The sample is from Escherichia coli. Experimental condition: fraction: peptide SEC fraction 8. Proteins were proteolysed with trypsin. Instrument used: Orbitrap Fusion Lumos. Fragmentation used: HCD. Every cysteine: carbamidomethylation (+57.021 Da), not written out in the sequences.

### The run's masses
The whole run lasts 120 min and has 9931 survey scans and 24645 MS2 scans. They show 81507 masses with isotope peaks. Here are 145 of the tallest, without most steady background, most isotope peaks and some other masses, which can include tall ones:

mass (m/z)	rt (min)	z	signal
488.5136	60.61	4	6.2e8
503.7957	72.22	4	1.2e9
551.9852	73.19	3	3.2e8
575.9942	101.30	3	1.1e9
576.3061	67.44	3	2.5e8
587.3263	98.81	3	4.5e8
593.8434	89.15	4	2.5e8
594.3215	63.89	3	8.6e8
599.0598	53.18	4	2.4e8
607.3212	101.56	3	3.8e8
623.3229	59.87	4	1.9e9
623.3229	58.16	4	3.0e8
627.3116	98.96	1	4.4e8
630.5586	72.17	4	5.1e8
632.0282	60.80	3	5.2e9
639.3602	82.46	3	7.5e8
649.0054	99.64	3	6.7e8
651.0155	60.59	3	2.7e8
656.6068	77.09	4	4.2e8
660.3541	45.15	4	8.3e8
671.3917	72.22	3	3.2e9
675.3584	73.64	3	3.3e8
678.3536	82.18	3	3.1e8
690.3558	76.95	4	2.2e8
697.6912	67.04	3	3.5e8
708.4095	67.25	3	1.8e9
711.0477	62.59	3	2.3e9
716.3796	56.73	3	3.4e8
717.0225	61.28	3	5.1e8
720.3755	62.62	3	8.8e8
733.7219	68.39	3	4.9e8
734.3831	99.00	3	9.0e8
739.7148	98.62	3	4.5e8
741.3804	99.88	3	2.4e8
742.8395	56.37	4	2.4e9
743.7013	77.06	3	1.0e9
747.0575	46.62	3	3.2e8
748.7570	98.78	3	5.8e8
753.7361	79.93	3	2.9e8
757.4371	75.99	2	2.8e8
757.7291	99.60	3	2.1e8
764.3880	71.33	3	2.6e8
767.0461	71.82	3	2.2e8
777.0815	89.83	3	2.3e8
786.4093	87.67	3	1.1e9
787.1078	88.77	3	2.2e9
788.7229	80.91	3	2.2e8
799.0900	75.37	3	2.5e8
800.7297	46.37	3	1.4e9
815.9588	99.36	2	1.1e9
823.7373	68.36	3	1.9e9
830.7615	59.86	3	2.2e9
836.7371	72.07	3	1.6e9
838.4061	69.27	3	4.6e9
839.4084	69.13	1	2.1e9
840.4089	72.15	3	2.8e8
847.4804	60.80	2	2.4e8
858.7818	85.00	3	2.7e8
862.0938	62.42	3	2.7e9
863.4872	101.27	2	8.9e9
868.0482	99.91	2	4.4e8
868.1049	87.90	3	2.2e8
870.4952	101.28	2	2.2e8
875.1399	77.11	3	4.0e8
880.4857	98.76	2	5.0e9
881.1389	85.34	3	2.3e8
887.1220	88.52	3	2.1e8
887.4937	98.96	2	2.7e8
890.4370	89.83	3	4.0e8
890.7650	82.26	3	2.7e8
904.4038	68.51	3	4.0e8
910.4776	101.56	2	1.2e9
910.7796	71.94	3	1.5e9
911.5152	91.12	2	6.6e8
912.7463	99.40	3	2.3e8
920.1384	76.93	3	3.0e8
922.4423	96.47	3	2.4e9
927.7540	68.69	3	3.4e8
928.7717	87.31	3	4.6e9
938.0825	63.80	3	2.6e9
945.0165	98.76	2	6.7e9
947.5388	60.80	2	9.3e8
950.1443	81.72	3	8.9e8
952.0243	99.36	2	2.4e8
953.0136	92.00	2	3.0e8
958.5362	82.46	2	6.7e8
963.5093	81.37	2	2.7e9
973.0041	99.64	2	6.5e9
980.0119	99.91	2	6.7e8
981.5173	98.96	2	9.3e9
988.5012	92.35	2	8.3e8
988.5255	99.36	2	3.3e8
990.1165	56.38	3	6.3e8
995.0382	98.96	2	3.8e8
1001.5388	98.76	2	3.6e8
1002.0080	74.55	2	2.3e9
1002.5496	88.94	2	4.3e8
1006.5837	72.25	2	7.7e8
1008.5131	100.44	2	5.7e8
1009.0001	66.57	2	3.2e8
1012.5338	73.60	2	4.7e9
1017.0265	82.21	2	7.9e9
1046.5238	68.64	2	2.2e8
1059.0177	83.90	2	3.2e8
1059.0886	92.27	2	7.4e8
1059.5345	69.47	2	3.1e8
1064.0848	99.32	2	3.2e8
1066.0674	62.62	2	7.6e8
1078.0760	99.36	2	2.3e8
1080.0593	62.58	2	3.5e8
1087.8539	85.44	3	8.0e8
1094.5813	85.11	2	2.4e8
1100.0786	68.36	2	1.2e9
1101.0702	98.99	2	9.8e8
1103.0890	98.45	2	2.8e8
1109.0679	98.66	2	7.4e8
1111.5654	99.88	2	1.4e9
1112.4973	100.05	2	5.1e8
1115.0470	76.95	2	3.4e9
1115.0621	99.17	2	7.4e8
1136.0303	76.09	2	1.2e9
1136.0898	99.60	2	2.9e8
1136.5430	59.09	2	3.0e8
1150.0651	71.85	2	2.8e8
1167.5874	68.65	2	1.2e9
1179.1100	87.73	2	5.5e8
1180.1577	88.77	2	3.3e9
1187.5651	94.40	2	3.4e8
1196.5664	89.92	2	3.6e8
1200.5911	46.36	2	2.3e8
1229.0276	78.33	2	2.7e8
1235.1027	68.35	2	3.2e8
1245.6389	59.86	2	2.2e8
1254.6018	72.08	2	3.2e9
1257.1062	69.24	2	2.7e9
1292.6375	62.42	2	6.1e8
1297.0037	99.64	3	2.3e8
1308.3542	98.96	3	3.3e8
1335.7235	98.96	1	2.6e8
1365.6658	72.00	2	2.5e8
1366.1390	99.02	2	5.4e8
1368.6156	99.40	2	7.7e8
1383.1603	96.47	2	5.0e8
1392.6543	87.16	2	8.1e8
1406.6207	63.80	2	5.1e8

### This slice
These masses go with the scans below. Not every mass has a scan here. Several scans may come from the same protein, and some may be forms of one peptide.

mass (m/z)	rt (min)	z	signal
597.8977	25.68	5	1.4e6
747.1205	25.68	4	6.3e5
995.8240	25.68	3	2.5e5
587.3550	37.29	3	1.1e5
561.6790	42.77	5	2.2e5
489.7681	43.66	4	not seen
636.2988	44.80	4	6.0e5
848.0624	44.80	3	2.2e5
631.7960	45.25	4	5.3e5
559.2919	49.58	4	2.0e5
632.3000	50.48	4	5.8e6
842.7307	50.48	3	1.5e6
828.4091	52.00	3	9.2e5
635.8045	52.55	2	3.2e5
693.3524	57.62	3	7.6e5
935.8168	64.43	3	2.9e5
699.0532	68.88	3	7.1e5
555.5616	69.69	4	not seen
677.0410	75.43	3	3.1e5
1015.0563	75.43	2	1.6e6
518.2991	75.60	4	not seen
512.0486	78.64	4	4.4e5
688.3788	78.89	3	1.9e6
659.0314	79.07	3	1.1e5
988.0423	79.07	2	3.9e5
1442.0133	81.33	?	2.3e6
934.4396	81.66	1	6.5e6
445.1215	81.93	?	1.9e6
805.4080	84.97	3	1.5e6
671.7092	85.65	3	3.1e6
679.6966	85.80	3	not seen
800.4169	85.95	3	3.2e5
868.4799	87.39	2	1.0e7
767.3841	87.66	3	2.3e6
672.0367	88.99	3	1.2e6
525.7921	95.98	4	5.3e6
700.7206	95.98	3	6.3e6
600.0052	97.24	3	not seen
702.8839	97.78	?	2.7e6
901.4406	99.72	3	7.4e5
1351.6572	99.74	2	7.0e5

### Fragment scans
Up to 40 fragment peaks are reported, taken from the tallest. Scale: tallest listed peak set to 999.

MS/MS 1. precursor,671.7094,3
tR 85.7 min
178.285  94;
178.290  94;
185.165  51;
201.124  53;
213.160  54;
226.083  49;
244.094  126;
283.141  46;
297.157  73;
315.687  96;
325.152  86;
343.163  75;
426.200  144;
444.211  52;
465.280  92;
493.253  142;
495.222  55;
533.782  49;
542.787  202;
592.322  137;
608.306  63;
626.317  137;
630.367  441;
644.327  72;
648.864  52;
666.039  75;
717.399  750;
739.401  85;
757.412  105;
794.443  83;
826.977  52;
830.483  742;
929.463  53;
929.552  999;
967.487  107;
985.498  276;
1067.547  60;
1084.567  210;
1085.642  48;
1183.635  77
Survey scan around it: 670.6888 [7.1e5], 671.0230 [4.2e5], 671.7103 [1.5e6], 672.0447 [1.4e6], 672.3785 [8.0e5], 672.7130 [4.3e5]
Suggested sequence: ENVTSIIGNGVVLSPAALMK (confidence 0.99)
From: Adenylosuccinate synthetase (purA, P0A7D6)
Assignments:
mz,ion
185.165,int(VL-CO)
201.124,int(VT)
213.160,int(VL)
226.083,b2-H2O
244.094,b2
315.687,y6²⁺
325.152,b3-H2O
343.163,b3
426.200,b4-H2O
444.211,b4
465.280,y9²⁺
626.317,b6-H2O
630.367,y6
644.327,b6
666.039,precursor-NH3³⁺
717.399,y7
739.401,b7-H2O
757.412,b7
826.977,y17-H2O²⁺
830.483,y8
929.552,y9
967.487,b10-H2O
985.498,b10
1067.547,b11-NH3
1084.567,b11
1085.642,y11
1183.635,b12

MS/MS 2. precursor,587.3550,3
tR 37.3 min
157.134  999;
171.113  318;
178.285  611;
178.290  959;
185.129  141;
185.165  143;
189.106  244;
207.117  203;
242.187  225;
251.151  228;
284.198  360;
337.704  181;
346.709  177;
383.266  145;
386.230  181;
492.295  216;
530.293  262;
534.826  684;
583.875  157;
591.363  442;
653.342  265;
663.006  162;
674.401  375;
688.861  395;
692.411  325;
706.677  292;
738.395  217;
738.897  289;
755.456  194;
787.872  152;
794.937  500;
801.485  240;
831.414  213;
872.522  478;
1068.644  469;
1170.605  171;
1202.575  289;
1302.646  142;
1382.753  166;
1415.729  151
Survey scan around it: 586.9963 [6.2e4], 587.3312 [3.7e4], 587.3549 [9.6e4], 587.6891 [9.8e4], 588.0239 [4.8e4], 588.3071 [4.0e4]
Suggested sequence: HLAVAVTPVAGQLDLKK (confidence 0.90)
From: Cys-tRNA(Pro)/Cys-tRNA(Cys) deacylase YbaK (ybaK, P0AAR3)
Assignments:
mz,ion
251.151,b2
284.198,int(LAV)
337.704,b7-H2O²⁺
346.709,b7²⁺
386.230,b8-H2O²⁺
492.295,b5
534.826,y10²⁺
591.363,b6
674.401,b7-H2O
692.411,b7
755.456,y15²⁺
801.485,y7
872.522,y8
1068.644,y10

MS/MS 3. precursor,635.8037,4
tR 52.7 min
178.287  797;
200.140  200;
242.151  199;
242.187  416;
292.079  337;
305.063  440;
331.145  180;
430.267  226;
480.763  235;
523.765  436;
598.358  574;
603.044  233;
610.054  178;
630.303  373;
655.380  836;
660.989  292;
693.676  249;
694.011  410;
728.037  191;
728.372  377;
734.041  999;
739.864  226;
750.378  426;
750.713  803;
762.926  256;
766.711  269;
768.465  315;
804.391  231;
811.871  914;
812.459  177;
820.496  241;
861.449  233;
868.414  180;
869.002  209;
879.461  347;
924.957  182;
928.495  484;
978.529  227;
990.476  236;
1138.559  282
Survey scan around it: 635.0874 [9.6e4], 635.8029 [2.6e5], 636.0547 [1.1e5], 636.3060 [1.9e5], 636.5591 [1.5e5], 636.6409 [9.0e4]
Suggested sequence: MCGLVMLLPHGYE[Methyl]GQGPEHSSAR (confidence 0.15) / MCGLVMLLPHGYEGQGPE[Methyl]HSSAR (confidence 0.15) / none of these (confidence 0.70)
The doubt is over which residue is modified.
From: 2-oxoglutarate dehydrogenase E1 component (sucA, P0AFG5), if the peptide is right
Assignments, taking the likeliest candidate:
mz,ion
292.079,b2
603.044,y22⁴⁺
693.676,y19³⁺
694.011,y19³⁺ iso1
750.378,y21³⁺
750.713,y21³⁺ iso1
811.871,y15²⁺
868.414,y16²⁺
924.957,y17²⁺
990.476,y18²⁺

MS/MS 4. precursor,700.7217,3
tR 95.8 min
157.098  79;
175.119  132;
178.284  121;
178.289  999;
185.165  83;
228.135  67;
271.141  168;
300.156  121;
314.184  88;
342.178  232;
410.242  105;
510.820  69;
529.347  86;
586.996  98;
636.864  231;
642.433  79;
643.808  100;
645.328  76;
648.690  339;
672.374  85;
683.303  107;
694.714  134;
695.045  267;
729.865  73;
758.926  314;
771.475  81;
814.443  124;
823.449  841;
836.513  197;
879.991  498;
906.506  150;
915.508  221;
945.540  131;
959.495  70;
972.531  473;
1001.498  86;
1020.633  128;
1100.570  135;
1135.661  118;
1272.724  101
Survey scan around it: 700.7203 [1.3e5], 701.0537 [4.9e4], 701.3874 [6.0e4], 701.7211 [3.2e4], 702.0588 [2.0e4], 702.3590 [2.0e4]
Suggested sequence: GVNAIELMHDAIGHILQLR (confidence 0.99)
From: Acetylornithine deacetylase (argE, P23908)
Assignments:
mz,ion
157.098,b2
175.119,y1
271.141,b3
300.156,int(DAI)
314.184,a4
342.178,b4
510.820,y9²⁺
529.347,y4
636.864,y11²⁺
642.433,y5
648.690,y17³⁺
694.714,precursor-H2O³⁺
695.045,precursor-NH3³⁺
729.865,b14²⁺
758.926,y13²⁺
814.443,y14-H2O²⁺
823.449,y14²⁺
836.513,y7
879.991,y15²⁺
906.506,y16-H2O²⁺
915.508,y16²⁺
972.531,y17²⁺
1020.633,y9
1135.661,y10
1272.724,y11

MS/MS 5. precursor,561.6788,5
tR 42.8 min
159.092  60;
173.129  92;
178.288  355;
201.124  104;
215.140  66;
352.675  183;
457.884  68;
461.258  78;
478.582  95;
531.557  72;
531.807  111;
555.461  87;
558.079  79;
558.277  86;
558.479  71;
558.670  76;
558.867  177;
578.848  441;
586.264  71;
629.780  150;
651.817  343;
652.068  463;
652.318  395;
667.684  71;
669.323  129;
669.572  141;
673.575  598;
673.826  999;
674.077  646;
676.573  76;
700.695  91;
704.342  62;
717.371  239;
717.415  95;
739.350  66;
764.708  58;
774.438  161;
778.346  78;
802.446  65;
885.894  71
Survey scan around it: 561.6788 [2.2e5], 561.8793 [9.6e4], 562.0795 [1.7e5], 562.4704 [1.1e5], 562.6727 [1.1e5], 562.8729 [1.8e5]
Suggested sequence: ISFQIHTYEHDPAETNFGDEVVKK (confidence 0.90)
From: Cys-tRNA(Pro)/Cys-tRNA(Cys) deacylase YbaK (ybaK, P0AAR3)
Assignments:
mz,ion
173.129,a2
201.124,b2
457.884,b11³⁺
461.258,y8²⁺
478.582,y13³⁺
558.079,precursor-H2O⁵⁺
558.277,precursor-NH3⁵⁺
558.479,precursor-NH3⁵⁺ iso1
717.371,y13²⁺
717.415,y6
739.350,y19³⁺
774.438,y7

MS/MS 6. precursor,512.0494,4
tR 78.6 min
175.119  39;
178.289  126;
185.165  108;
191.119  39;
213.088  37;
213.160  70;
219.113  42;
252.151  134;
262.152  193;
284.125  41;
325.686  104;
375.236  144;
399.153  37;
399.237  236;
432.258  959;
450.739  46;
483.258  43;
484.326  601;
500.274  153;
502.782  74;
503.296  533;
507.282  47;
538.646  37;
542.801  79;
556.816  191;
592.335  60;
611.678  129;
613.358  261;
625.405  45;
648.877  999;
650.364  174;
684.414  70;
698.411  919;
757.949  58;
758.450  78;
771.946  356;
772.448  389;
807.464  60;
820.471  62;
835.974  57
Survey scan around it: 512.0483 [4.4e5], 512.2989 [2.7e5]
Suggested sequence: LVLGNHDLHLLAVFAGISR (confidence 0.99)
From: Bis(5'-nucleosyl)-tetraphosphatase, symmetrical (apaH, Q8XA15)
Assignments:
mz,ion
175.119,y1
185.165,a2
191.119,int(FA-CO)
213.160,b2
219.113,int(FA)
252.151,y5²⁺
262.152,y2
325.686,y6²⁺
375.236,y3
432.258,y4
500.274,b9²⁺
503.296,y5
538.646,b15³⁺
556.816,b10²⁺
611.678,y17³⁺
613.358,b11²⁺
648.877,b12²⁺
650.364,y6
698.411,b13²⁺
771.946,b14²⁺
772.448,b14²⁺ iso1
807.464,b15²⁺
820.471,y8
835.974,b16²⁺

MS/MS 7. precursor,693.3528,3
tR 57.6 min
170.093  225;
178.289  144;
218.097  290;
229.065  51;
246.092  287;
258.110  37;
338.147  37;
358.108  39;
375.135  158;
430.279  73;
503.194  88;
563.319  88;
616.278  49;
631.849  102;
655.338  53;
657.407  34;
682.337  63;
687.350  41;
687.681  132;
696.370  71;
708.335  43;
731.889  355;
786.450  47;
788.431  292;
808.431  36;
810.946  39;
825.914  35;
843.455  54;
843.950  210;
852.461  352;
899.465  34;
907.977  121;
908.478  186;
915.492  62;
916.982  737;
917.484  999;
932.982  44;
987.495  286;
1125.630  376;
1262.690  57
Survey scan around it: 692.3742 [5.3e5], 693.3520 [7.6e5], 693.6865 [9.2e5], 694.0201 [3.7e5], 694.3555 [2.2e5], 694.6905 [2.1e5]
Suggested sequence: NMEQIAEHPLEENLAALR (confidence 0.99)
From: NAD-dependent dihydropyrimidine dehydrogenase subunit PreA (preA, Q8X643)
Assignments:
mz,ion
218.097,a2
229.065,b2-NH3
246.092,b2
258.110,int(EQ)
338.147,int(AEH)
358.108,b3-NH3
375.135,b3
430.279,y4
503.194,b4
563.319,y10²⁺
616.278,b5
631.849,y11²⁺
655.338,y17³⁺
657.407,y6
687.350,precursor-H2O³⁺
687.681,precursor-NH3³⁺
696.370,y12²⁺
731.889,y13²⁺
786.450,y7
788.431,y14²⁺
843.455,y15-H2O²⁺
843.950,y15-NH3²⁺
852.461,y15²⁺
907.977,y16-H2O²⁺
908.478,y16-NH3²⁺
915.492,y8
916.982,y16²⁺
917.484,y16²⁺ iso1
1125.630,y10
1262.690,y11

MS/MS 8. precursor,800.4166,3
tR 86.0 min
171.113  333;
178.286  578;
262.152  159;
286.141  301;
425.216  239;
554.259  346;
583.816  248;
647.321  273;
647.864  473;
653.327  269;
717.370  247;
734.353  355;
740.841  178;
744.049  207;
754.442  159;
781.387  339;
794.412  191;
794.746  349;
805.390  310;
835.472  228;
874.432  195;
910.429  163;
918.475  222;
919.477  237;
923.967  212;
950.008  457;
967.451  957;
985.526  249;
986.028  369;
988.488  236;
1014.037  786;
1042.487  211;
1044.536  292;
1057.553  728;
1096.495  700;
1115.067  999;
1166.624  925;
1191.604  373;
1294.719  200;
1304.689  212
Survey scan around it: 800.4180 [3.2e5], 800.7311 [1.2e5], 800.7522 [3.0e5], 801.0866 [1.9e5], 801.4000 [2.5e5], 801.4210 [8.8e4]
Suggested sequence: GLDSGANDYLVKPFSFSELLAR (confidence 0.90)
From: Transcriptional regulatory protein HprR (hprR, P76340)
Assignments:
mz,ion
171.113,b2
286.141,b3
583.816,y10²⁺
647.864,y11²⁺
794.412,precursor-H2O³⁺
794.746,precursor-NH3³⁺
835.472,y7
950.008,y16²⁺
985.526,y17²⁺
986.028,y17²⁺ iso1
1014.037,y18²⁺
1057.553,y19²⁺
1115.067,y20²⁺
1166.624,y10
1294.719,y11
Another precursor seems to contribute: KATIVNAGSSDFLEGEQVEYSR, charge 3, m/z 800.73; its peaks: y2 262.152, y3 425.216, y4 554.259, y5 653.327, y6 781.387, y7 910.429, y8 967.451, b11 1044.536, y9 1096.495, b12 1191.604, b13 1304.689

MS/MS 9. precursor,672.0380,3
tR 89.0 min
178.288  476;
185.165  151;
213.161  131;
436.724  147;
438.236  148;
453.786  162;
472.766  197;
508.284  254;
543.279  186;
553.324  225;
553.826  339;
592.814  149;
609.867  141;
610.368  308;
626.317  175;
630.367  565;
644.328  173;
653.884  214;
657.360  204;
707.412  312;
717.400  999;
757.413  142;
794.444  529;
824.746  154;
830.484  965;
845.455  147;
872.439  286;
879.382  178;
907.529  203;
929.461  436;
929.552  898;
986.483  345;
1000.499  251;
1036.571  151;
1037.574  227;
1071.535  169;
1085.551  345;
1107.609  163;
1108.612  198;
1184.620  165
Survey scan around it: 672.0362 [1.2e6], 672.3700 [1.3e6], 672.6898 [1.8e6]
Compared with scan 1, this peptide measures about 0.99 Da heavier. The peaks in common include that scan's b6, b7, y6, y7, y8 and y9. Moved by the same mass: that scan's b10 to 986.483, b11 to 1085.551, b12 to 1184.620.
Suggested sequence: ENVTSIIGN[Deamidated]GVVLSPAALMK (confidence 0.85) / none of these (confidence 0.15)
From: Adenylosuccinate synthetase (purA, P0A7D6)
Assignments:
mz,ion
185.165,int(VL-CO)
213.161,int(VL)
626.317,b6-H2O
630.367,y6
644.328,b6
717.400,y7
757.413,b7
830.484,y8
929.461,b9
929.552,y9
986.483,b10
1085.551,b11
1184.620,b12

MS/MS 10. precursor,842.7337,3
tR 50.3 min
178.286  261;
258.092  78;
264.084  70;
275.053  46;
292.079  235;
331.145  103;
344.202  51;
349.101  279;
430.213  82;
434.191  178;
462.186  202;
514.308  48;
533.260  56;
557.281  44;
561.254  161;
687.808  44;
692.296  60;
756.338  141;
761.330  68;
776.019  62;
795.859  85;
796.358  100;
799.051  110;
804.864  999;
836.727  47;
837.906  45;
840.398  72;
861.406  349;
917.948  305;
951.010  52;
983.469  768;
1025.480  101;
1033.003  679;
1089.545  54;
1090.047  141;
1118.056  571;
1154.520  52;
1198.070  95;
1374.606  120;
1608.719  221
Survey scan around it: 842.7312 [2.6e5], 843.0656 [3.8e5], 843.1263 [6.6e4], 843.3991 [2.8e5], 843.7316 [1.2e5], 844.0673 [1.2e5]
Suggested sequence: MCGLVMLLPHGYEGQGPEHSSAR (confidence 0.99)
From: 2-oxoglutarate dehydrogenase E1 component (sucA, P0AFG5)
Assignments:
mz,ion
264.084,a2
292.079,b2
331.145,int(CGL)
344.202,int(LVM)
349.101,b3
430.213,int(CGLV)
434.191,a4
462.186,b4
533.260,a5
557.281,y5
561.254,b5
687.808,y13²⁺
692.296,b6
756.338,y14²⁺
795.859,y15-H2O²⁺
796.358,y15-H2O²⁺ iso1
799.051,y22³⁺
804.864,y15²⁺
836.727,precursor-H2O³⁺
840.398,y8
861.406,y16²⁺
917.948,y17²⁺
983.469,y18²⁺
1025.480,y10
1033.003,y19²⁺
1089.545,y20²⁺
1118.056,y21²⁺
1154.520,y11
1198.070,y22²⁺
1374.606,y13
1608.719,y15

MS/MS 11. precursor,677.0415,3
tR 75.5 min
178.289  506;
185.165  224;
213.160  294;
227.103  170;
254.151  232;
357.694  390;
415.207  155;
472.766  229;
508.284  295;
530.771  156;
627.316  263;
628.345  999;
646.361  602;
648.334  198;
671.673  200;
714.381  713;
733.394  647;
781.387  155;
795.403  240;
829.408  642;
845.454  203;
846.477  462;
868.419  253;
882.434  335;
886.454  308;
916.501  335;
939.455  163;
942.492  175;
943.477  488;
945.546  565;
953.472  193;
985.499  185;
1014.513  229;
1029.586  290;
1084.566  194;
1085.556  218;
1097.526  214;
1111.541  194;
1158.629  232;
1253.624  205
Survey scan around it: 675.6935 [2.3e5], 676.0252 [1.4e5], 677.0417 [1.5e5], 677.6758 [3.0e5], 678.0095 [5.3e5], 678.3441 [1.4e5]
Against scan 1, this peptide measures about 16.00 Da heavier. The peaks in common include that scan's b10 and b11. Shifted by that mass: scan 1's y6 to 646.361, y7 to 733.394, y8 to 846.477, y9 to 945.546.
Suggested sequence: ENVTSIIGNGVVLSPAALM[Oxidation]K (confidence 0.90)
From: Adenylosuccinate synthetase (purA, P0A7D6)
Assignments:
mz,ion
628.345,y13-NH3²⁺
646.361,y6
733.394,y7
846.477,y8
945.546,y9
985.499,b10
1084.566,b11

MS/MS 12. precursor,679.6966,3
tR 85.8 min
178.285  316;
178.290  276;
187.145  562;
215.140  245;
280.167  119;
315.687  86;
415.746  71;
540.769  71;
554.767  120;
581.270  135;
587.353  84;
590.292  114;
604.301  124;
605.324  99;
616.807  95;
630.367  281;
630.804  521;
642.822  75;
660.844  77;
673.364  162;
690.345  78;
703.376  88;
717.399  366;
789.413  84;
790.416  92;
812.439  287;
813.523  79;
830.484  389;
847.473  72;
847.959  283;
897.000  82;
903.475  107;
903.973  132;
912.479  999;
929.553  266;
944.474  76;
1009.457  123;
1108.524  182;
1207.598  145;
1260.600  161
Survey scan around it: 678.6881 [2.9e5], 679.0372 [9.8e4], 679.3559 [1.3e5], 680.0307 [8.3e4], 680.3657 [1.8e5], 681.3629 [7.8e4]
Suggested sequence: ENVTSIIGNGVVLSPAALMK with an aluminium ion in place of three protons (+23.958 Da) (unlocalised) (confidence 0.40) / none of these (confidence 0.60)
From: Adenylosuccinate synthetase (purA, P0A7D6), if the peptide is right
Assignments:
mz,ion
315.687,y6²⁺
415.746,y8²⁺
630.367,y6
717.399,y7
830.484,y8
929.553,y9
1009.457,b10
1108.524,b11
1207.598,b12

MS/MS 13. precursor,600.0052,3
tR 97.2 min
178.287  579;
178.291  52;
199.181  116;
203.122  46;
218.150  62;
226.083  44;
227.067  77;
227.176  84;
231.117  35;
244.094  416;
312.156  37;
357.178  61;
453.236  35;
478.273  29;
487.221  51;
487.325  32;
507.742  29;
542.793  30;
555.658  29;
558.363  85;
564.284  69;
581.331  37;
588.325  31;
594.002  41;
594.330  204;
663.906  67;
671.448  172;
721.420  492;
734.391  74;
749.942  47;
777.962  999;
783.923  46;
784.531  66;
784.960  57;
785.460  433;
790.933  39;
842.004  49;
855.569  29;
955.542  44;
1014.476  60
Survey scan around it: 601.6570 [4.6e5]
Suggested sequence: DQIDEVDKALLNLLAK (confidence 0.99)
From: T-protein (tyrA, P07023)
Assignments:
mz,ion
199.181,int(LL-CO)
218.150,y2
226.083,b2-H2O
227.067,b2-NH3
227.176,int(LL)
244.094,b2
357.178,b3
507.742,b9²⁺
558.363,y5
564.284,b10²⁺
594.002,precursor-H2O³⁺
594.330,precursor-NH3³⁺
663.906,y12²⁺
671.448,y6
721.420,y13²⁺
734.391,b13²⁺
777.962,y14²⁺
784.531,y7
790.933,b14²⁺
855.569,y8
1014.476,b9

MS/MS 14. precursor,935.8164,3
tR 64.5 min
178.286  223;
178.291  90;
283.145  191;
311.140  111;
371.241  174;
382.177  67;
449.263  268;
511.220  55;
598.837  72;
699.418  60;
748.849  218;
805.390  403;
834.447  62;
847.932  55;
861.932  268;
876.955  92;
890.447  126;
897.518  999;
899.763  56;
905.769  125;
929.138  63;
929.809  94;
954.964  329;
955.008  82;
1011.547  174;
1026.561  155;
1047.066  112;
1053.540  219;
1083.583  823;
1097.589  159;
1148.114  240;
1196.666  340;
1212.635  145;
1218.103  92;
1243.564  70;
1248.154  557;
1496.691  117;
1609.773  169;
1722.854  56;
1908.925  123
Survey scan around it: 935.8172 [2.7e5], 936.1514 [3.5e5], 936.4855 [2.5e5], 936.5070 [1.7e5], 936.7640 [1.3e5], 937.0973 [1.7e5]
Suggested sequence: YFAETTALRPDCAIIGEPTSLQPVR (confidence 0.99)
From: Acetylornithine deacetylase (argE, P23908)
Assignments:
mz,ion
283.145,a2
311.140,b2
371.241,y3
382.177,b3
449.263,y8²⁺
511.220,b4
598.837,y11²⁺
699.418,y6
748.849,b13²⁺
805.390,b14²⁺
861.932,b15²⁺
876.955,y16²⁺
890.447,b16²⁺
897.518,y8
929.809,precursor-H2O³⁺
954.964,b17²⁺
955.008,y17²⁺
1011.547,y18²⁺
1026.561,y9
1047.066,y19²⁺
1053.540,b9
1083.583,y10
1097.589,y20²⁺
1148.114,y21²⁺
1196.666,y11
1212.635,y22²⁺
1218.103,b22²⁺
1248.154,y23²⁺
1496.691,b13
1609.773,b14
1722.854,b15
1908.925,b17

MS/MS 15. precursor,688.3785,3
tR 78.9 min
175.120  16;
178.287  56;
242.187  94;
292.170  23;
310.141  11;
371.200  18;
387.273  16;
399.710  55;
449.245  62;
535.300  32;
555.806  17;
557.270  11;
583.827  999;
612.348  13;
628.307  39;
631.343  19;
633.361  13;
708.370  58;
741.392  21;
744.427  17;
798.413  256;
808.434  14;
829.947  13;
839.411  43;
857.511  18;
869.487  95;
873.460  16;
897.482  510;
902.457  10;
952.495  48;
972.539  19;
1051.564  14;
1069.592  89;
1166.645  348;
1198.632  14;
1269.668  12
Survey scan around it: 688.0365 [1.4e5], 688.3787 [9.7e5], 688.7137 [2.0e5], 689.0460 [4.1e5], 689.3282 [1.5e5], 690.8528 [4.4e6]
Suggested sequence: RAEAEALGVPPDLIEDVLR (confidence 0.99)
From: T-protein (tyrA, P07023)
Assignments:
mz,ion
175.120,y1
310.141,int(PPD)
371.200,b7²⁺
387.273,y3
399.710,b8²⁺
449.245,b9²⁺
535.300,y9²⁺
557.270,b5
583.827,y10²⁺
628.307,b6
631.343,y5
633.361,y11²⁺
741.392,b7
744.427,y6
798.413,b8
857.511,y7
869.487,a9
897.482,b9
972.539,y8
1069.592,y9
1166.645,y10

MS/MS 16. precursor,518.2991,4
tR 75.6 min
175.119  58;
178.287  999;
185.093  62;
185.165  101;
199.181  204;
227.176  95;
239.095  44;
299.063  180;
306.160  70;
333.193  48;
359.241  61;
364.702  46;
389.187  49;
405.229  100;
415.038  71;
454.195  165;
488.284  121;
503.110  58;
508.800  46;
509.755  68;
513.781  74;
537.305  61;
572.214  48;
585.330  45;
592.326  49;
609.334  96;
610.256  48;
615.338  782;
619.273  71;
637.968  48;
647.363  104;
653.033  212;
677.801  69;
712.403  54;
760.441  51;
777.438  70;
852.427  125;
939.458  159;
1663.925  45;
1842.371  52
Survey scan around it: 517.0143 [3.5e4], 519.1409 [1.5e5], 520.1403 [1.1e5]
Suggested sequence: LLALREELKDELEIVMR (confidence 0.90)
From: Phospho-2-dehydro-3-deoxyheptonate aldolase, Phe-sensitive (aroG, P0AB92)
Assignments:
mz,ion
175.119,y1
199.181,a2
227.176,b2
306.160,y2
405.229,y3
615.338,y15³⁺
653.033,y16³⁺
760.441,y6

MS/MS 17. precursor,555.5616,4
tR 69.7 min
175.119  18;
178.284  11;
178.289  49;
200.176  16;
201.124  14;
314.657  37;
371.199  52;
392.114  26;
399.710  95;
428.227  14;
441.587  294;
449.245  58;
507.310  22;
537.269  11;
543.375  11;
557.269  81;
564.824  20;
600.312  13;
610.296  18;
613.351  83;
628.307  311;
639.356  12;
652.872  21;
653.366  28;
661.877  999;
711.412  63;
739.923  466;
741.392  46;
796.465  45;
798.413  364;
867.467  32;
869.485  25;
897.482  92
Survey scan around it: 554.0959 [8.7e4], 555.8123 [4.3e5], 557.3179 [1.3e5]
Against scan 15, the neutral mass is about 156.10 Da heavier. Shared peaks include scan 15's b6, b7, b7²⁺, b8, b8²⁺, b9, b9²⁺ and y1. Moved by the same mass, divided by the ion's charge: scan 15's y3 to 543.375 (y4 here), y9²⁺ to 613.351 (y10²⁺ here), y10²⁺ to 661.877 (y11²⁺ here), y11²⁺ to 711.412 (y12²⁺ here).
Suggested sequence: RAEAEALGVPPDLIEDVLRR (confidence 0.99)
From: T-protein (tyrA, P07023)
Assignments:
mz,ion
175.119,y1
314.657,b6²⁺
371.199,b7²⁺
399.710,b8²⁺
428.227,b4
441.587,y11³⁺
449.245,b9²⁺
507.310,y8²⁺
543.375,y4
557.269,b5
564.824,y9²⁺
600.312,a6
610.296,b6-H2O
613.351,y10²⁺
628.307,b6
652.872,y11-H2O²⁺
653.366,y11-NH3²⁺
661.877,y11²⁺
711.412,y12²⁺
739.923,y13²⁺
741.392,b7
796.465,y14²⁺
798.413,b8
869.485,a9
897.482,b9

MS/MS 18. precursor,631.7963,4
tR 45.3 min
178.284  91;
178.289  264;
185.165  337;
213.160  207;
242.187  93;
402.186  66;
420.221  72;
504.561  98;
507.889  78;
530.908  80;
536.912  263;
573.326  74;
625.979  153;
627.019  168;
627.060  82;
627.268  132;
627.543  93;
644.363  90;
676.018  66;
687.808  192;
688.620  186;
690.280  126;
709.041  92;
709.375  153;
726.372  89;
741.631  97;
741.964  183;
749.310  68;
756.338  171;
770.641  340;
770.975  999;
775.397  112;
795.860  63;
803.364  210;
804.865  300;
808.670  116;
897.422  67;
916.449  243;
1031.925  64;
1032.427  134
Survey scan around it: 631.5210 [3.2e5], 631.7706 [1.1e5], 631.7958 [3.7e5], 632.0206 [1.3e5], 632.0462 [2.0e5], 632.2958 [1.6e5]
Suggested sequence: no peptide assigned

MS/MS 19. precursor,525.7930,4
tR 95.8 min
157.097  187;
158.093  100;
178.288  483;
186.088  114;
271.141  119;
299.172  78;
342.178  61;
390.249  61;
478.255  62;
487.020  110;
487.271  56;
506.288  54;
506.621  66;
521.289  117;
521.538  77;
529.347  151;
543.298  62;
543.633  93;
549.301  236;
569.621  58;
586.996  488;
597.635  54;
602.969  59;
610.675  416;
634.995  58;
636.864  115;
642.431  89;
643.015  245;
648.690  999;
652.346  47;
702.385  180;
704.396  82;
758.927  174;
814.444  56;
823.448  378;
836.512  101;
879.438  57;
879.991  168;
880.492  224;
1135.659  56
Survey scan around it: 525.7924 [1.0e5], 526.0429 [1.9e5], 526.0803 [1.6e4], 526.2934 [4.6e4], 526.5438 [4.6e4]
The same neutral mass as scan 4, at another charge and at about the same time. The peaks in common include scan 4's y5, y7, y10, y11²⁺, y13²⁺, y14²⁺, y15²⁺ and y17³⁺.
Suggested sequence: GVNAIELMHDAIGHILQLR (confidence 0.99)
From: Acetylornithine deacetylase (argE, P23908)
Assignments:
mz,ion
157.097,b2
158.093,y1-NH3
186.088,int(NA)
271.141,b3
299.172,int(NAI)
342.178,b4
390.249,y6²⁺
506.288,y13³⁺
506.621,y13³⁺ iso1
521.289,precursor-H2O⁴⁺
521.538,precursor-NH3⁴⁺
529.347,y4
549.301,y14³⁺
586.996,y15³⁺
610.675,y16³⁺
636.864,y11²⁺
642.431,y5
648.690,y17³⁺
702.385,y12²⁺
758.927,y13²⁺
814.444,y14-H2O²⁺
823.448,y14²⁺
836.512,y7
879.991,y15²⁺
880.492,y15²⁺ iso1
1135.659,y10

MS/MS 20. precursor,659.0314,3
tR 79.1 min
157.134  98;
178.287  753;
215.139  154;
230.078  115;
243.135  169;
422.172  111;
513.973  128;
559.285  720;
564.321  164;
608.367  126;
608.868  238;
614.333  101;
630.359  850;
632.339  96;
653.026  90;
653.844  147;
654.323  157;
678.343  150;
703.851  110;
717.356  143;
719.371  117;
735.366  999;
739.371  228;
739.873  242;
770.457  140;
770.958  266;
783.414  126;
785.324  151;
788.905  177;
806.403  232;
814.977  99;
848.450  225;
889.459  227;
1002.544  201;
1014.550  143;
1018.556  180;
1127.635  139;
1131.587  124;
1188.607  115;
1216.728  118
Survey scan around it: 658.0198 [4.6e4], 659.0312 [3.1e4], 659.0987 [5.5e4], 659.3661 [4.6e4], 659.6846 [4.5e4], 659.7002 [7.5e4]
Suggested sequence: LTEAGVTSVVGLLGTDSISR (confidence 0.90)
From: Isoaspartyl dipeptidase (iadA, P39377)
Assignments:
mz,ion
215.139,b2
559.285,y5-H2O
653.026,precursor-H2O³⁺
678.343,y6
717.356,y7-H2O
735.366,y7
848.450,y8
1014.550,b11
1018.556,y10
1127.635,b12

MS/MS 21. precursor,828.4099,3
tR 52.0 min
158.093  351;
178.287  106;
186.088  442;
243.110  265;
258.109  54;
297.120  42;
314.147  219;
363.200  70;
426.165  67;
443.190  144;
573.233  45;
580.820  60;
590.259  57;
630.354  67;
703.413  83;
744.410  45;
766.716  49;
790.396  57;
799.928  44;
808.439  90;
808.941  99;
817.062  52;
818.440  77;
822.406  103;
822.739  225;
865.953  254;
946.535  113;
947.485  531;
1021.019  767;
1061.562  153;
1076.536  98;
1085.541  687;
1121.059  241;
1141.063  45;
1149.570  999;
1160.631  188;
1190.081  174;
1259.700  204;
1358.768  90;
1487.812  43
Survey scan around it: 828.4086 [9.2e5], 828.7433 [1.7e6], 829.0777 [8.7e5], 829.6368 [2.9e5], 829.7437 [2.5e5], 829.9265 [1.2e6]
Suggested sequence: NAGAEFYDQEVVVDKDQLVTSR (confidence 0.99)
From: Protein/nucleic acid deglycase 2 (yhbO, P45470)
Assignments:
mz,ion
158.093,a2
186.088,b2
243.110,b3
258.109,int(QE)
297.120,b4-NH3
314.147,b4
363.200,y3
426.165,b5-NH3
443.190,b5
573.233,b6-NH3
580.820,y10²⁺
590.259,b6
630.354,y11²⁺
703.413,y6
744.410,y13²⁺
766.716,y20³⁺
790.396,y21³⁺
799.928,y14-NH3²⁺
808.439,y14²⁺
808.941,y14²⁺ iso1
818.440,y7
822.406,precursor-H2O³⁺
822.739,precursor-NH3³⁺
865.953,y15²⁺
946.535,y8
947.485,y16²⁺
1021.019,y17²⁺
1061.562,y9
1076.536,y18-H2O²⁺
1085.541,y18²⁺
1121.059,y19²⁺
1141.063,y20-NH3²⁺
1149.570,y20²⁺
1160.631,y10
1259.700,y11
1358.768,y12
1487.812,y13

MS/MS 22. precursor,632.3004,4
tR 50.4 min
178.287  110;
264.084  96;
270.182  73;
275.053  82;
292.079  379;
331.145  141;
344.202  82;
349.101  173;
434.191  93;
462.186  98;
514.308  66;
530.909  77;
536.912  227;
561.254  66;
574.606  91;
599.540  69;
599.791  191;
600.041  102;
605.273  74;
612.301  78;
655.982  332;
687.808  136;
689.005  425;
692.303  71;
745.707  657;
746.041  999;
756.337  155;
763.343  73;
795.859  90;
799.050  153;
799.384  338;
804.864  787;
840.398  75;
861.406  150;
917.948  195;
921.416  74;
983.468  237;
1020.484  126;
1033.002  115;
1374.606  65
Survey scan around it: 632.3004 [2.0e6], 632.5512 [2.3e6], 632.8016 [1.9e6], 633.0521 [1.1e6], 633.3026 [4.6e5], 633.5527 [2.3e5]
The same neutral mass as scan 10, in a different charge state and at about the same time. Recurring here: that scan's y13²⁺, y14²⁺, y15²⁺, y16²⁺, y17²⁺, y18²⁺, y19²⁺ and y22³⁺.
Suggested sequence: MCGLVMLLPHGYEGQGPEHSSAR (confidence 0.99)
From: 2-oxoglutarate dehydrogenase E1 component (sucA, P0AFG5)
Assignments:
mz,ion
264.084,a2
270.182,int(GLV)
292.079,b2
331.145,int(CGL)
344.202,int(LVM)
349.101,b3
434.191,a4
462.186,b4
536.912,y15³⁺
561.254,b5
574.606,y16³⁺
599.540,y22⁴⁺
599.791,y22⁴⁺ iso1
600.041,y22⁴⁺ iso2
612.301,y17³⁺
655.982,y18³⁺
687.808,y13²⁺
689.005,y19³⁺
745.707,y21³⁺
746.041,y21³⁺ iso1
756.337,y14²⁺
795.859,y15-H2O²⁺
799.050,y22³⁺
799.384,y22³⁺ iso1
804.864,y15²⁺
840.398,y8
861.406,y16²⁺
917.948,y17²⁺
983.468,y18²⁺
1033.002,y19²⁺
1374.606,y13

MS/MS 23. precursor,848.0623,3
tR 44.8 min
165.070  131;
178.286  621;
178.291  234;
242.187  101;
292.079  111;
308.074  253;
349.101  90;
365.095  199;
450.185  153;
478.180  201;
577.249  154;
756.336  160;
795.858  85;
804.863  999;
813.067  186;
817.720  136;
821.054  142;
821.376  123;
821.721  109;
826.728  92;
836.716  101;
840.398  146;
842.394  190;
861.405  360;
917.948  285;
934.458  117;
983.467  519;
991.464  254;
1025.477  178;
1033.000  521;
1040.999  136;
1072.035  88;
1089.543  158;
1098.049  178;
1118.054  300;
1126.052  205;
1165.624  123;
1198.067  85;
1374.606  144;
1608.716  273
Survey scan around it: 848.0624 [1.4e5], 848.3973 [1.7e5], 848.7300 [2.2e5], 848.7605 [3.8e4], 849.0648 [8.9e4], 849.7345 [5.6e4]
Against scan 10, the neutral mass is about 15.99 Da heavier. Shared peaks include that scan's y15²⁺, y16²⁺, y17²⁺, y18²⁺, y19²⁺, y20²⁺, y21²⁺ and y22²⁺. Moved by the same mass: that scan's b2 to 308.074, b3 to 365.095, b4 to 478.180, b5 to 577.249.
Suggested sequence: M[Oxidation]CGLVMLLPHGYEGQGPEHSSAR (confidence 0.99)
From: 2-oxoglutarate dehydrogenase E1 component (sucA, P0AFG5)
Assignments:
mz,ion
308.074,b2
365.095,b3
450.185,a4
478.180,b4
577.249,b5
756.336,y14²⁺
795.858,y15-H2O²⁺
804.863,y15²⁺
821.376,b7
826.728,precursor-CH4SO³⁺
840.398,y8
861.405,y16²⁺
917.948,y17²⁺
934.458,b8
983.467,y18²⁺
1025.477,y10
1033.000,y19²⁺
1089.543,y20²⁺
1118.054,y21²⁺
1198.067,y22²⁺
1374.606,y13
1608.716,y15

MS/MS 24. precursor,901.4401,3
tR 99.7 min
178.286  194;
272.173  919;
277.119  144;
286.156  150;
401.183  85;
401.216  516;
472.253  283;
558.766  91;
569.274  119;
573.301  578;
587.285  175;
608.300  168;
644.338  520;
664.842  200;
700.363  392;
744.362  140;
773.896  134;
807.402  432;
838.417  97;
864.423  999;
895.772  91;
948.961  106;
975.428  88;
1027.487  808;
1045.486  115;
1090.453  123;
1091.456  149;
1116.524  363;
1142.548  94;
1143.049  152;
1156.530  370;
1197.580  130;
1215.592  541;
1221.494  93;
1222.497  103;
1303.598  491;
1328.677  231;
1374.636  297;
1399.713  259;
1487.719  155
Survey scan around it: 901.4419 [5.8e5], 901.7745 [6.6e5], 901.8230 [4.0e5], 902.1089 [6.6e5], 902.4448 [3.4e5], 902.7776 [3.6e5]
Suggested sequence: VWDSVLSEEAVLAFEYGYATAEPR (confidence 0.99)
From: 2-oxoglutarate dehydrogenase E1 component (sucA, P0AFG5)
Assignments:
mz,ion
272.173,y2
277.119,int(FE)
286.156,b2
401.183,b3
401.216,y3
472.253,y4
569.274,b5-H2O
573.301,y5
587.285,b5
644.338,y6
700.363,b6
744.362,y13²⁺
807.402,y7
864.423,y8
895.772,precursor-NH3³⁺
1027.487,y9
1045.486,b9
1116.524,b10
1143.049,y21-NH3²⁺
1156.530,y10
1197.580,b11-H2O
1215.592,b11
1303.598,y11
1328.677,b12
1374.636,y12
1399.713,b13
1487.719,y13

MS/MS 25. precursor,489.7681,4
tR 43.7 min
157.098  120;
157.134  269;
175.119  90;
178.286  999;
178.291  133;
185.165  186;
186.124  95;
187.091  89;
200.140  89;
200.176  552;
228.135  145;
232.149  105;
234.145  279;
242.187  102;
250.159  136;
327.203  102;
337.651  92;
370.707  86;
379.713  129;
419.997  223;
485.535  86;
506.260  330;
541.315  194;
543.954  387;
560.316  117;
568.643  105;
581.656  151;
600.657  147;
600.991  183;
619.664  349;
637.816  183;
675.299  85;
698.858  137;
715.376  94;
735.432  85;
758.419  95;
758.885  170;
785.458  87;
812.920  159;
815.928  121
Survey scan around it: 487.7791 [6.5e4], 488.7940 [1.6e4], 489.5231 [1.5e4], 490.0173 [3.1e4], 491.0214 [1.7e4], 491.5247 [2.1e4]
Suggested sequence: VGGLLGGKPGVTVFHMGDSK (confidence 0.90)
From: Isoaspartyl dipeptidase (iadA, P39377)
Assignments:
mz,ion
157.098,b2
186.124,a3
228.135,int(GGL)
234.145,y2
327.203,b4
337.651,y6²⁺
506.260,y15³⁺
543.954,y16³⁺
600.657,y18³⁺
600.991,y18³⁺ iso1
619.664,y19³⁺
637.816,y12²⁺
758.885,y15²⁺

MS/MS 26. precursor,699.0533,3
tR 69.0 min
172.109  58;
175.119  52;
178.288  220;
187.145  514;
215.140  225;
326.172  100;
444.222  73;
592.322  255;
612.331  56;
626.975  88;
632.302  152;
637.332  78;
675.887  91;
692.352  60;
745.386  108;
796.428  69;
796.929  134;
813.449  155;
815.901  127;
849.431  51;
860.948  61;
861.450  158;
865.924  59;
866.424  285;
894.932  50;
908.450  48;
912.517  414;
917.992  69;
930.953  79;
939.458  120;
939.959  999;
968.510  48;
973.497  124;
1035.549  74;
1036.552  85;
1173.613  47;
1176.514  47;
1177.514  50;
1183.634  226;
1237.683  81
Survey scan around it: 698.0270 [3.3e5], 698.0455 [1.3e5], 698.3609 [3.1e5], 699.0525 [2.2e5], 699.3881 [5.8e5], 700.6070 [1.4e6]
Suggested sequence: RIE[Methyl]ELTGVPIDIISTGPDR (confidence 0.15) / RIEE[Methyl]LTGVPIDIISTGPDR (confidence 0.15) / R[Methyl]IEELTGVPIDIISTGPDR (confidence 0.10) / none of these (confidence 0.60)
The doubt is over which residue is modified.
From: Adenylosuccinate synthetase (purA, P0A7D6), if the peptide is right
Assignments, taking the likeliest candidate:
mz,ion
175.119,y1
326.172,int(PID)
444.222,y4
592.322,y11²⁺
632.302,y6
675.887,b12²⁺
745.386,y7
796.428,b7-NH3
813.449,b7
912.517,b8
973.497,y9
1183.634,y11
1237.683,b11

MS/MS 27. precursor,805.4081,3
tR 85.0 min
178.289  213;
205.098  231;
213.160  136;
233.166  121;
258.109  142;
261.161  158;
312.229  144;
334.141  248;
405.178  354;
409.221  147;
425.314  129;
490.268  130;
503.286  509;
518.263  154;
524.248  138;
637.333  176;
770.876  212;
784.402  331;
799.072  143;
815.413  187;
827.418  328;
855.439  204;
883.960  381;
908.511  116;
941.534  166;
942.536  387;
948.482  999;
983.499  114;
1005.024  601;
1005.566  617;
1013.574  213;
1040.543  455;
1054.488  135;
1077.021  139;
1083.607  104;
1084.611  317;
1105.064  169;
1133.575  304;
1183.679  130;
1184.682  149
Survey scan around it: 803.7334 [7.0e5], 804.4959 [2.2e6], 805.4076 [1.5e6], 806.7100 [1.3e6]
Suggested sequence: FGEAIELLEQGDKQAFIDSFR picked at isotope +1 (confidence 0.99)
From: T-protein (tyrA, P07023)
Assignments:
mz,ion
205.098,b2
233.166,int(FI-CO)
258.109,int(EQ)
261.161,int(FI)
334.141,b3
405.178,b4
409.221,y3
490.268,a5
518.263,b5
524.248,y4
637.333,y5
770.876,y13²⁺
784.402,y6
799.072,precursor-H2O³⁺
815.413,b15²⁺
827.418,y14²⁺
855.439,y7
883.960,y15²⁺
948.482,y16²⁺
983.499,y8
1005.024,y17²⁺
1040.543,y18²⁺
1105.064,y19²⁺
1133.575,y20²⁺

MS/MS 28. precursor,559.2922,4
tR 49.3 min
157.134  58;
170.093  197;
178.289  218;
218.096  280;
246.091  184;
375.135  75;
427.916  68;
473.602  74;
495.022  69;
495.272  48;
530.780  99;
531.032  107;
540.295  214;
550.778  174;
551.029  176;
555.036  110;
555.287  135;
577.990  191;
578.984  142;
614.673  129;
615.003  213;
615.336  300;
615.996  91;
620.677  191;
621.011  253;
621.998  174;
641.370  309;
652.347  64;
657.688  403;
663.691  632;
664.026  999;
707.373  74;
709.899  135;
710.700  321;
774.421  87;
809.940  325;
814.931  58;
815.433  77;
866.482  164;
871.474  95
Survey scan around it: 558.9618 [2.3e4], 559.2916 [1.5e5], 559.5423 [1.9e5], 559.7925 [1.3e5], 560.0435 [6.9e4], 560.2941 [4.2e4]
Compared with scan 7, the neutral mass is about 156.10 Da heavier. Shared peaks include that scan's b2 and b3. Moved by the same mass, divided by the ion's charge: that scan's y10²⁺ to 641.370 (y11²⁺ here), y11²⁺ to 709.899 (y12²⁺ here), y12²⁺ to 774.421 (y13²⁺ here), y13²⁺ to 809.940 (y14²⁺ here), y14²⁺ to 866.482 (y15²⁺ here).
Suggested sequence: NMEQIAEHPLEENLAALRR (confidence 0.90)
From: NAD-dependent dihydropyrimidine dehydrogenase subunit PreA (preA, Q8X643)
Assignments:
mz,ion
218.096,a2
246.091,b2
375.135,b3
427.916,y11³⁺
473.602,y12³⁺
530.780,y18⁴⁺
531.032,y18⁴⁺ iso1
540.295,y14³⁺
555.036,precursor-NH3⁴⁺
555.287,precursor-NH3⁴⁺ iso1
577.990,y15³⁺
620.677,y16³⁺
621.011,y16³⁺ iso1
641.370,y11²⁺
663.691,y17³⁺
664.026,y17³⁺ iso1
707.373,y18³⁺
709.899,y12²⁺
774.421,y13²⁺
809.940,y14²⁺
866.482,y15²⁺

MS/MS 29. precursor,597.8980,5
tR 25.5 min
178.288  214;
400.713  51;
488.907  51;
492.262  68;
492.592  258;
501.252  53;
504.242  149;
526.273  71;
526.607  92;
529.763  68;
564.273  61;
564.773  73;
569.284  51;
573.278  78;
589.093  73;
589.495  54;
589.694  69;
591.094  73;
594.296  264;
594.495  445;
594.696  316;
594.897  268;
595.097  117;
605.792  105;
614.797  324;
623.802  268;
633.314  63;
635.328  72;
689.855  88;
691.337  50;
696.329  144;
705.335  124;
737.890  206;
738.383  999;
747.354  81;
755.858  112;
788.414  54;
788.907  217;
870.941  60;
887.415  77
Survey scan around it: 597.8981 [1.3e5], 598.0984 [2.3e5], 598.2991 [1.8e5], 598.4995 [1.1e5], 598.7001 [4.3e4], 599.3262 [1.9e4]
Suggested sequence: HAVIHNQSNGSTYTPLQHIHN[Deamidated]GQGAFR (confidence 0.85) / none of these (confidence 0.15)
From: 2-oxoglutarate dehydrogenase E1 component (sucA, P0AFG5)
Assignments:
mz,ion
400.713,b7²⁺
492.592,y13³⁺
501.252,b9²⁺
504.242,b14³⁺
526.273,y14³⁺
526.607,y14³⁺ iso1
529.763,b10²⁺
564.273,b11-H2O²⁺
564.773,b11-H2O²⁺ iso1
569.284,y10²⁺
573.278,b11²⁺
594.296,precursor-H2O⁵⁺
594.495,precursor-NH3⁵⁺
594.696,precursor-NH3⁵⁺ iso1
594.897,precursor-NH3⁵⁺ iso2
595.097,precursor-NH3⁵⁺ iso3
614.797,b12-H2O²⁺
623.802,b12²⁺
633.314,y11²⁺
635.328,y6
689.855,y12²⁺
696.329,b13-H2O²⁺
705.335,b13²⁺
738.383,y13²⁺
755.858,b14²⁺
788.907,y14²⁺
887.415,y8

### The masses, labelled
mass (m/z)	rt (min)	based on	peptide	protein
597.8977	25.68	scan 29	HAVIHNQSNGSTYTPLQHIHN[Deamidated]GQGAFR	sucA
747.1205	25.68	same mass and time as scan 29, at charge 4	HAVIHNQSNGSTYTPLQHIHN[Deamidated]GQGAFR	sucA
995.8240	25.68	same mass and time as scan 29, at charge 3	HAVIHNQSNGSTYTPLQHIHN[Deamidated]GQGAFR	sucA
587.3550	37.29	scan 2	HLAVAVTPVAGQLDLKK	ybaK
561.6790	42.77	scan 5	ISFQIHTYEHDPAETNFGDEVVKK	ybaK
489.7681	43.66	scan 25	VGGLLGGKPGVTVFHMGDSK	iadA
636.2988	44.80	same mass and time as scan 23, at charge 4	M[Oxidation]CGLVMLLPHGYEGQGPEHSSAR	sucA
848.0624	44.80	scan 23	M[Oxidation]CGLVMLLPHGYEGQGPEHSSAR	sucA
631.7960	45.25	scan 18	unknown	-
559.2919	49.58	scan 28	NMEQIAEHPLEENLAALRR	preA
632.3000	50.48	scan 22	MCGLVMLLPHGYEGQGPEHSSAR	sucA
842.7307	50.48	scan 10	MCGLVMLLPHGYEGQGPEHSSAR	sucA
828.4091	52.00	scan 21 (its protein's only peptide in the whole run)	NAGAEFYDQEVVVDKDQLVTSR	yhbO (rests on one peptide)
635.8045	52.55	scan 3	MCGLVMLLPHGYE[Methyl]GQGPEHSSAR (only a guess)	sucA, if the peptide is right
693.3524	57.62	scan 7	NMEQIAEHPLEENLAALR	preA
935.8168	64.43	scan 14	YFAETTALRPDCAIIGEPTSLQPVR	argE
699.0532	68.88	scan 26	RIE[Methyl]ELTGVPIDIISTGPDR (only a guess)	purA, if the peptide is right
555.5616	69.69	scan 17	RAEAEALGVPPDLIEDVLRR	tyrA
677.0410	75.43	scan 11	ENVTSIIGNGVVLSPAALM[Oxidation]K	purA
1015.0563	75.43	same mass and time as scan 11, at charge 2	ENVTSIIGNGVVLSPAALM[Oxidation]K	purA
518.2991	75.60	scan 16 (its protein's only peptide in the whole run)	LLALREELKDELEIVMR	aroG (rests on one peptide)
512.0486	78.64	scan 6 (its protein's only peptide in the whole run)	LVLGNHDLHLLAVFAGISR	apaH (rests on one peptide)
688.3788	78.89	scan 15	RAEAEALGVPPDLIEDVLR	tyrA
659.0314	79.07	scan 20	LTEAGVTSVVGLLGTDSISR	iadA
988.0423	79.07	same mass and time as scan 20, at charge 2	LTEAGVTSVVGLLGTDSISR	iadA
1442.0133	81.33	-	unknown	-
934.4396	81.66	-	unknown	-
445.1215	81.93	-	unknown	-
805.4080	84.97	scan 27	FGEAIELLEQGDKQAFIDSFR picked at isotope +1	tyrA
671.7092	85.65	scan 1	ENVTSIIGNGVVLSPAALMK	purA
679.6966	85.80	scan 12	ENVTSIIGNGVVLSPAALMK, carrying an aluminium ion in place of three protons (+23.958 Da) at an undetermined site (only a guess)	purA, if the peptide is right
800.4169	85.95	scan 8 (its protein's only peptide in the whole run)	GLDSGANDYLVKPFSFSELLAR	hprR (rests on one peptide)
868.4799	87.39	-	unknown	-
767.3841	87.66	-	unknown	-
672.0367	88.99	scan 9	ENVTSIIGN[Deamidated]GVVLSPAALMK	purA
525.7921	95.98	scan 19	GVNAIELMHDAIGHILQLR	argE
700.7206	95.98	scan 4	GVNAIELMHDAIGHILQLR	argE
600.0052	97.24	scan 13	DQIDEVDKALLNLLAK	tyrA
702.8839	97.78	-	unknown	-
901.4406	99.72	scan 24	VWDSVLSEEAVLAFEYGYATAEPR	sucA
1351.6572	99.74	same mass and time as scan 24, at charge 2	VWDSVLSEEAVLAFEYGYATAEPR	sucA

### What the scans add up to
- Scans 2 and 5: 2 peptides of Cys-tRNA(Pro)/Cys-tRNA(Cys) deacylase YbaK (ybaK, P0AAR3). These scans cover residues 13-36 and 58-74 of its 159 residues.
- Scans 4, 14 and 19: 2 peptides of Acetylornithine deacetylase (argE, P23908). These scans cover residues 153-177 and 202-220 of its 383 residues.
- Scans 7 and 28: 2 peptides of NAD-dependent dihydropyrimidine dehydrogenase subunit PreA (preA, Q8X643). These scans cover residues 76-94 of its 411 residues.
- Scans 10, 22, 23, 24 and 29: 3 peptides of 2-oxoglutarate dehydrogenase E1 component (sucA, P0AFG5). These scans cover residues 627-677 and 711-733 of its 933 residues. Scan 3 may belong here too.
- Scans 13, 15, 17 and 27: 4 peptides of T-protein (tyrA, P07023). These scans cover residues 10-25, 58-77 and 324-344 of its 373 residues.
- Scans 20 and 25: 2 peptides of Isoaspartyl dipeptidase (iadA, P39377). These scans cover residues 92-111 and 187-206 of its 390 residues.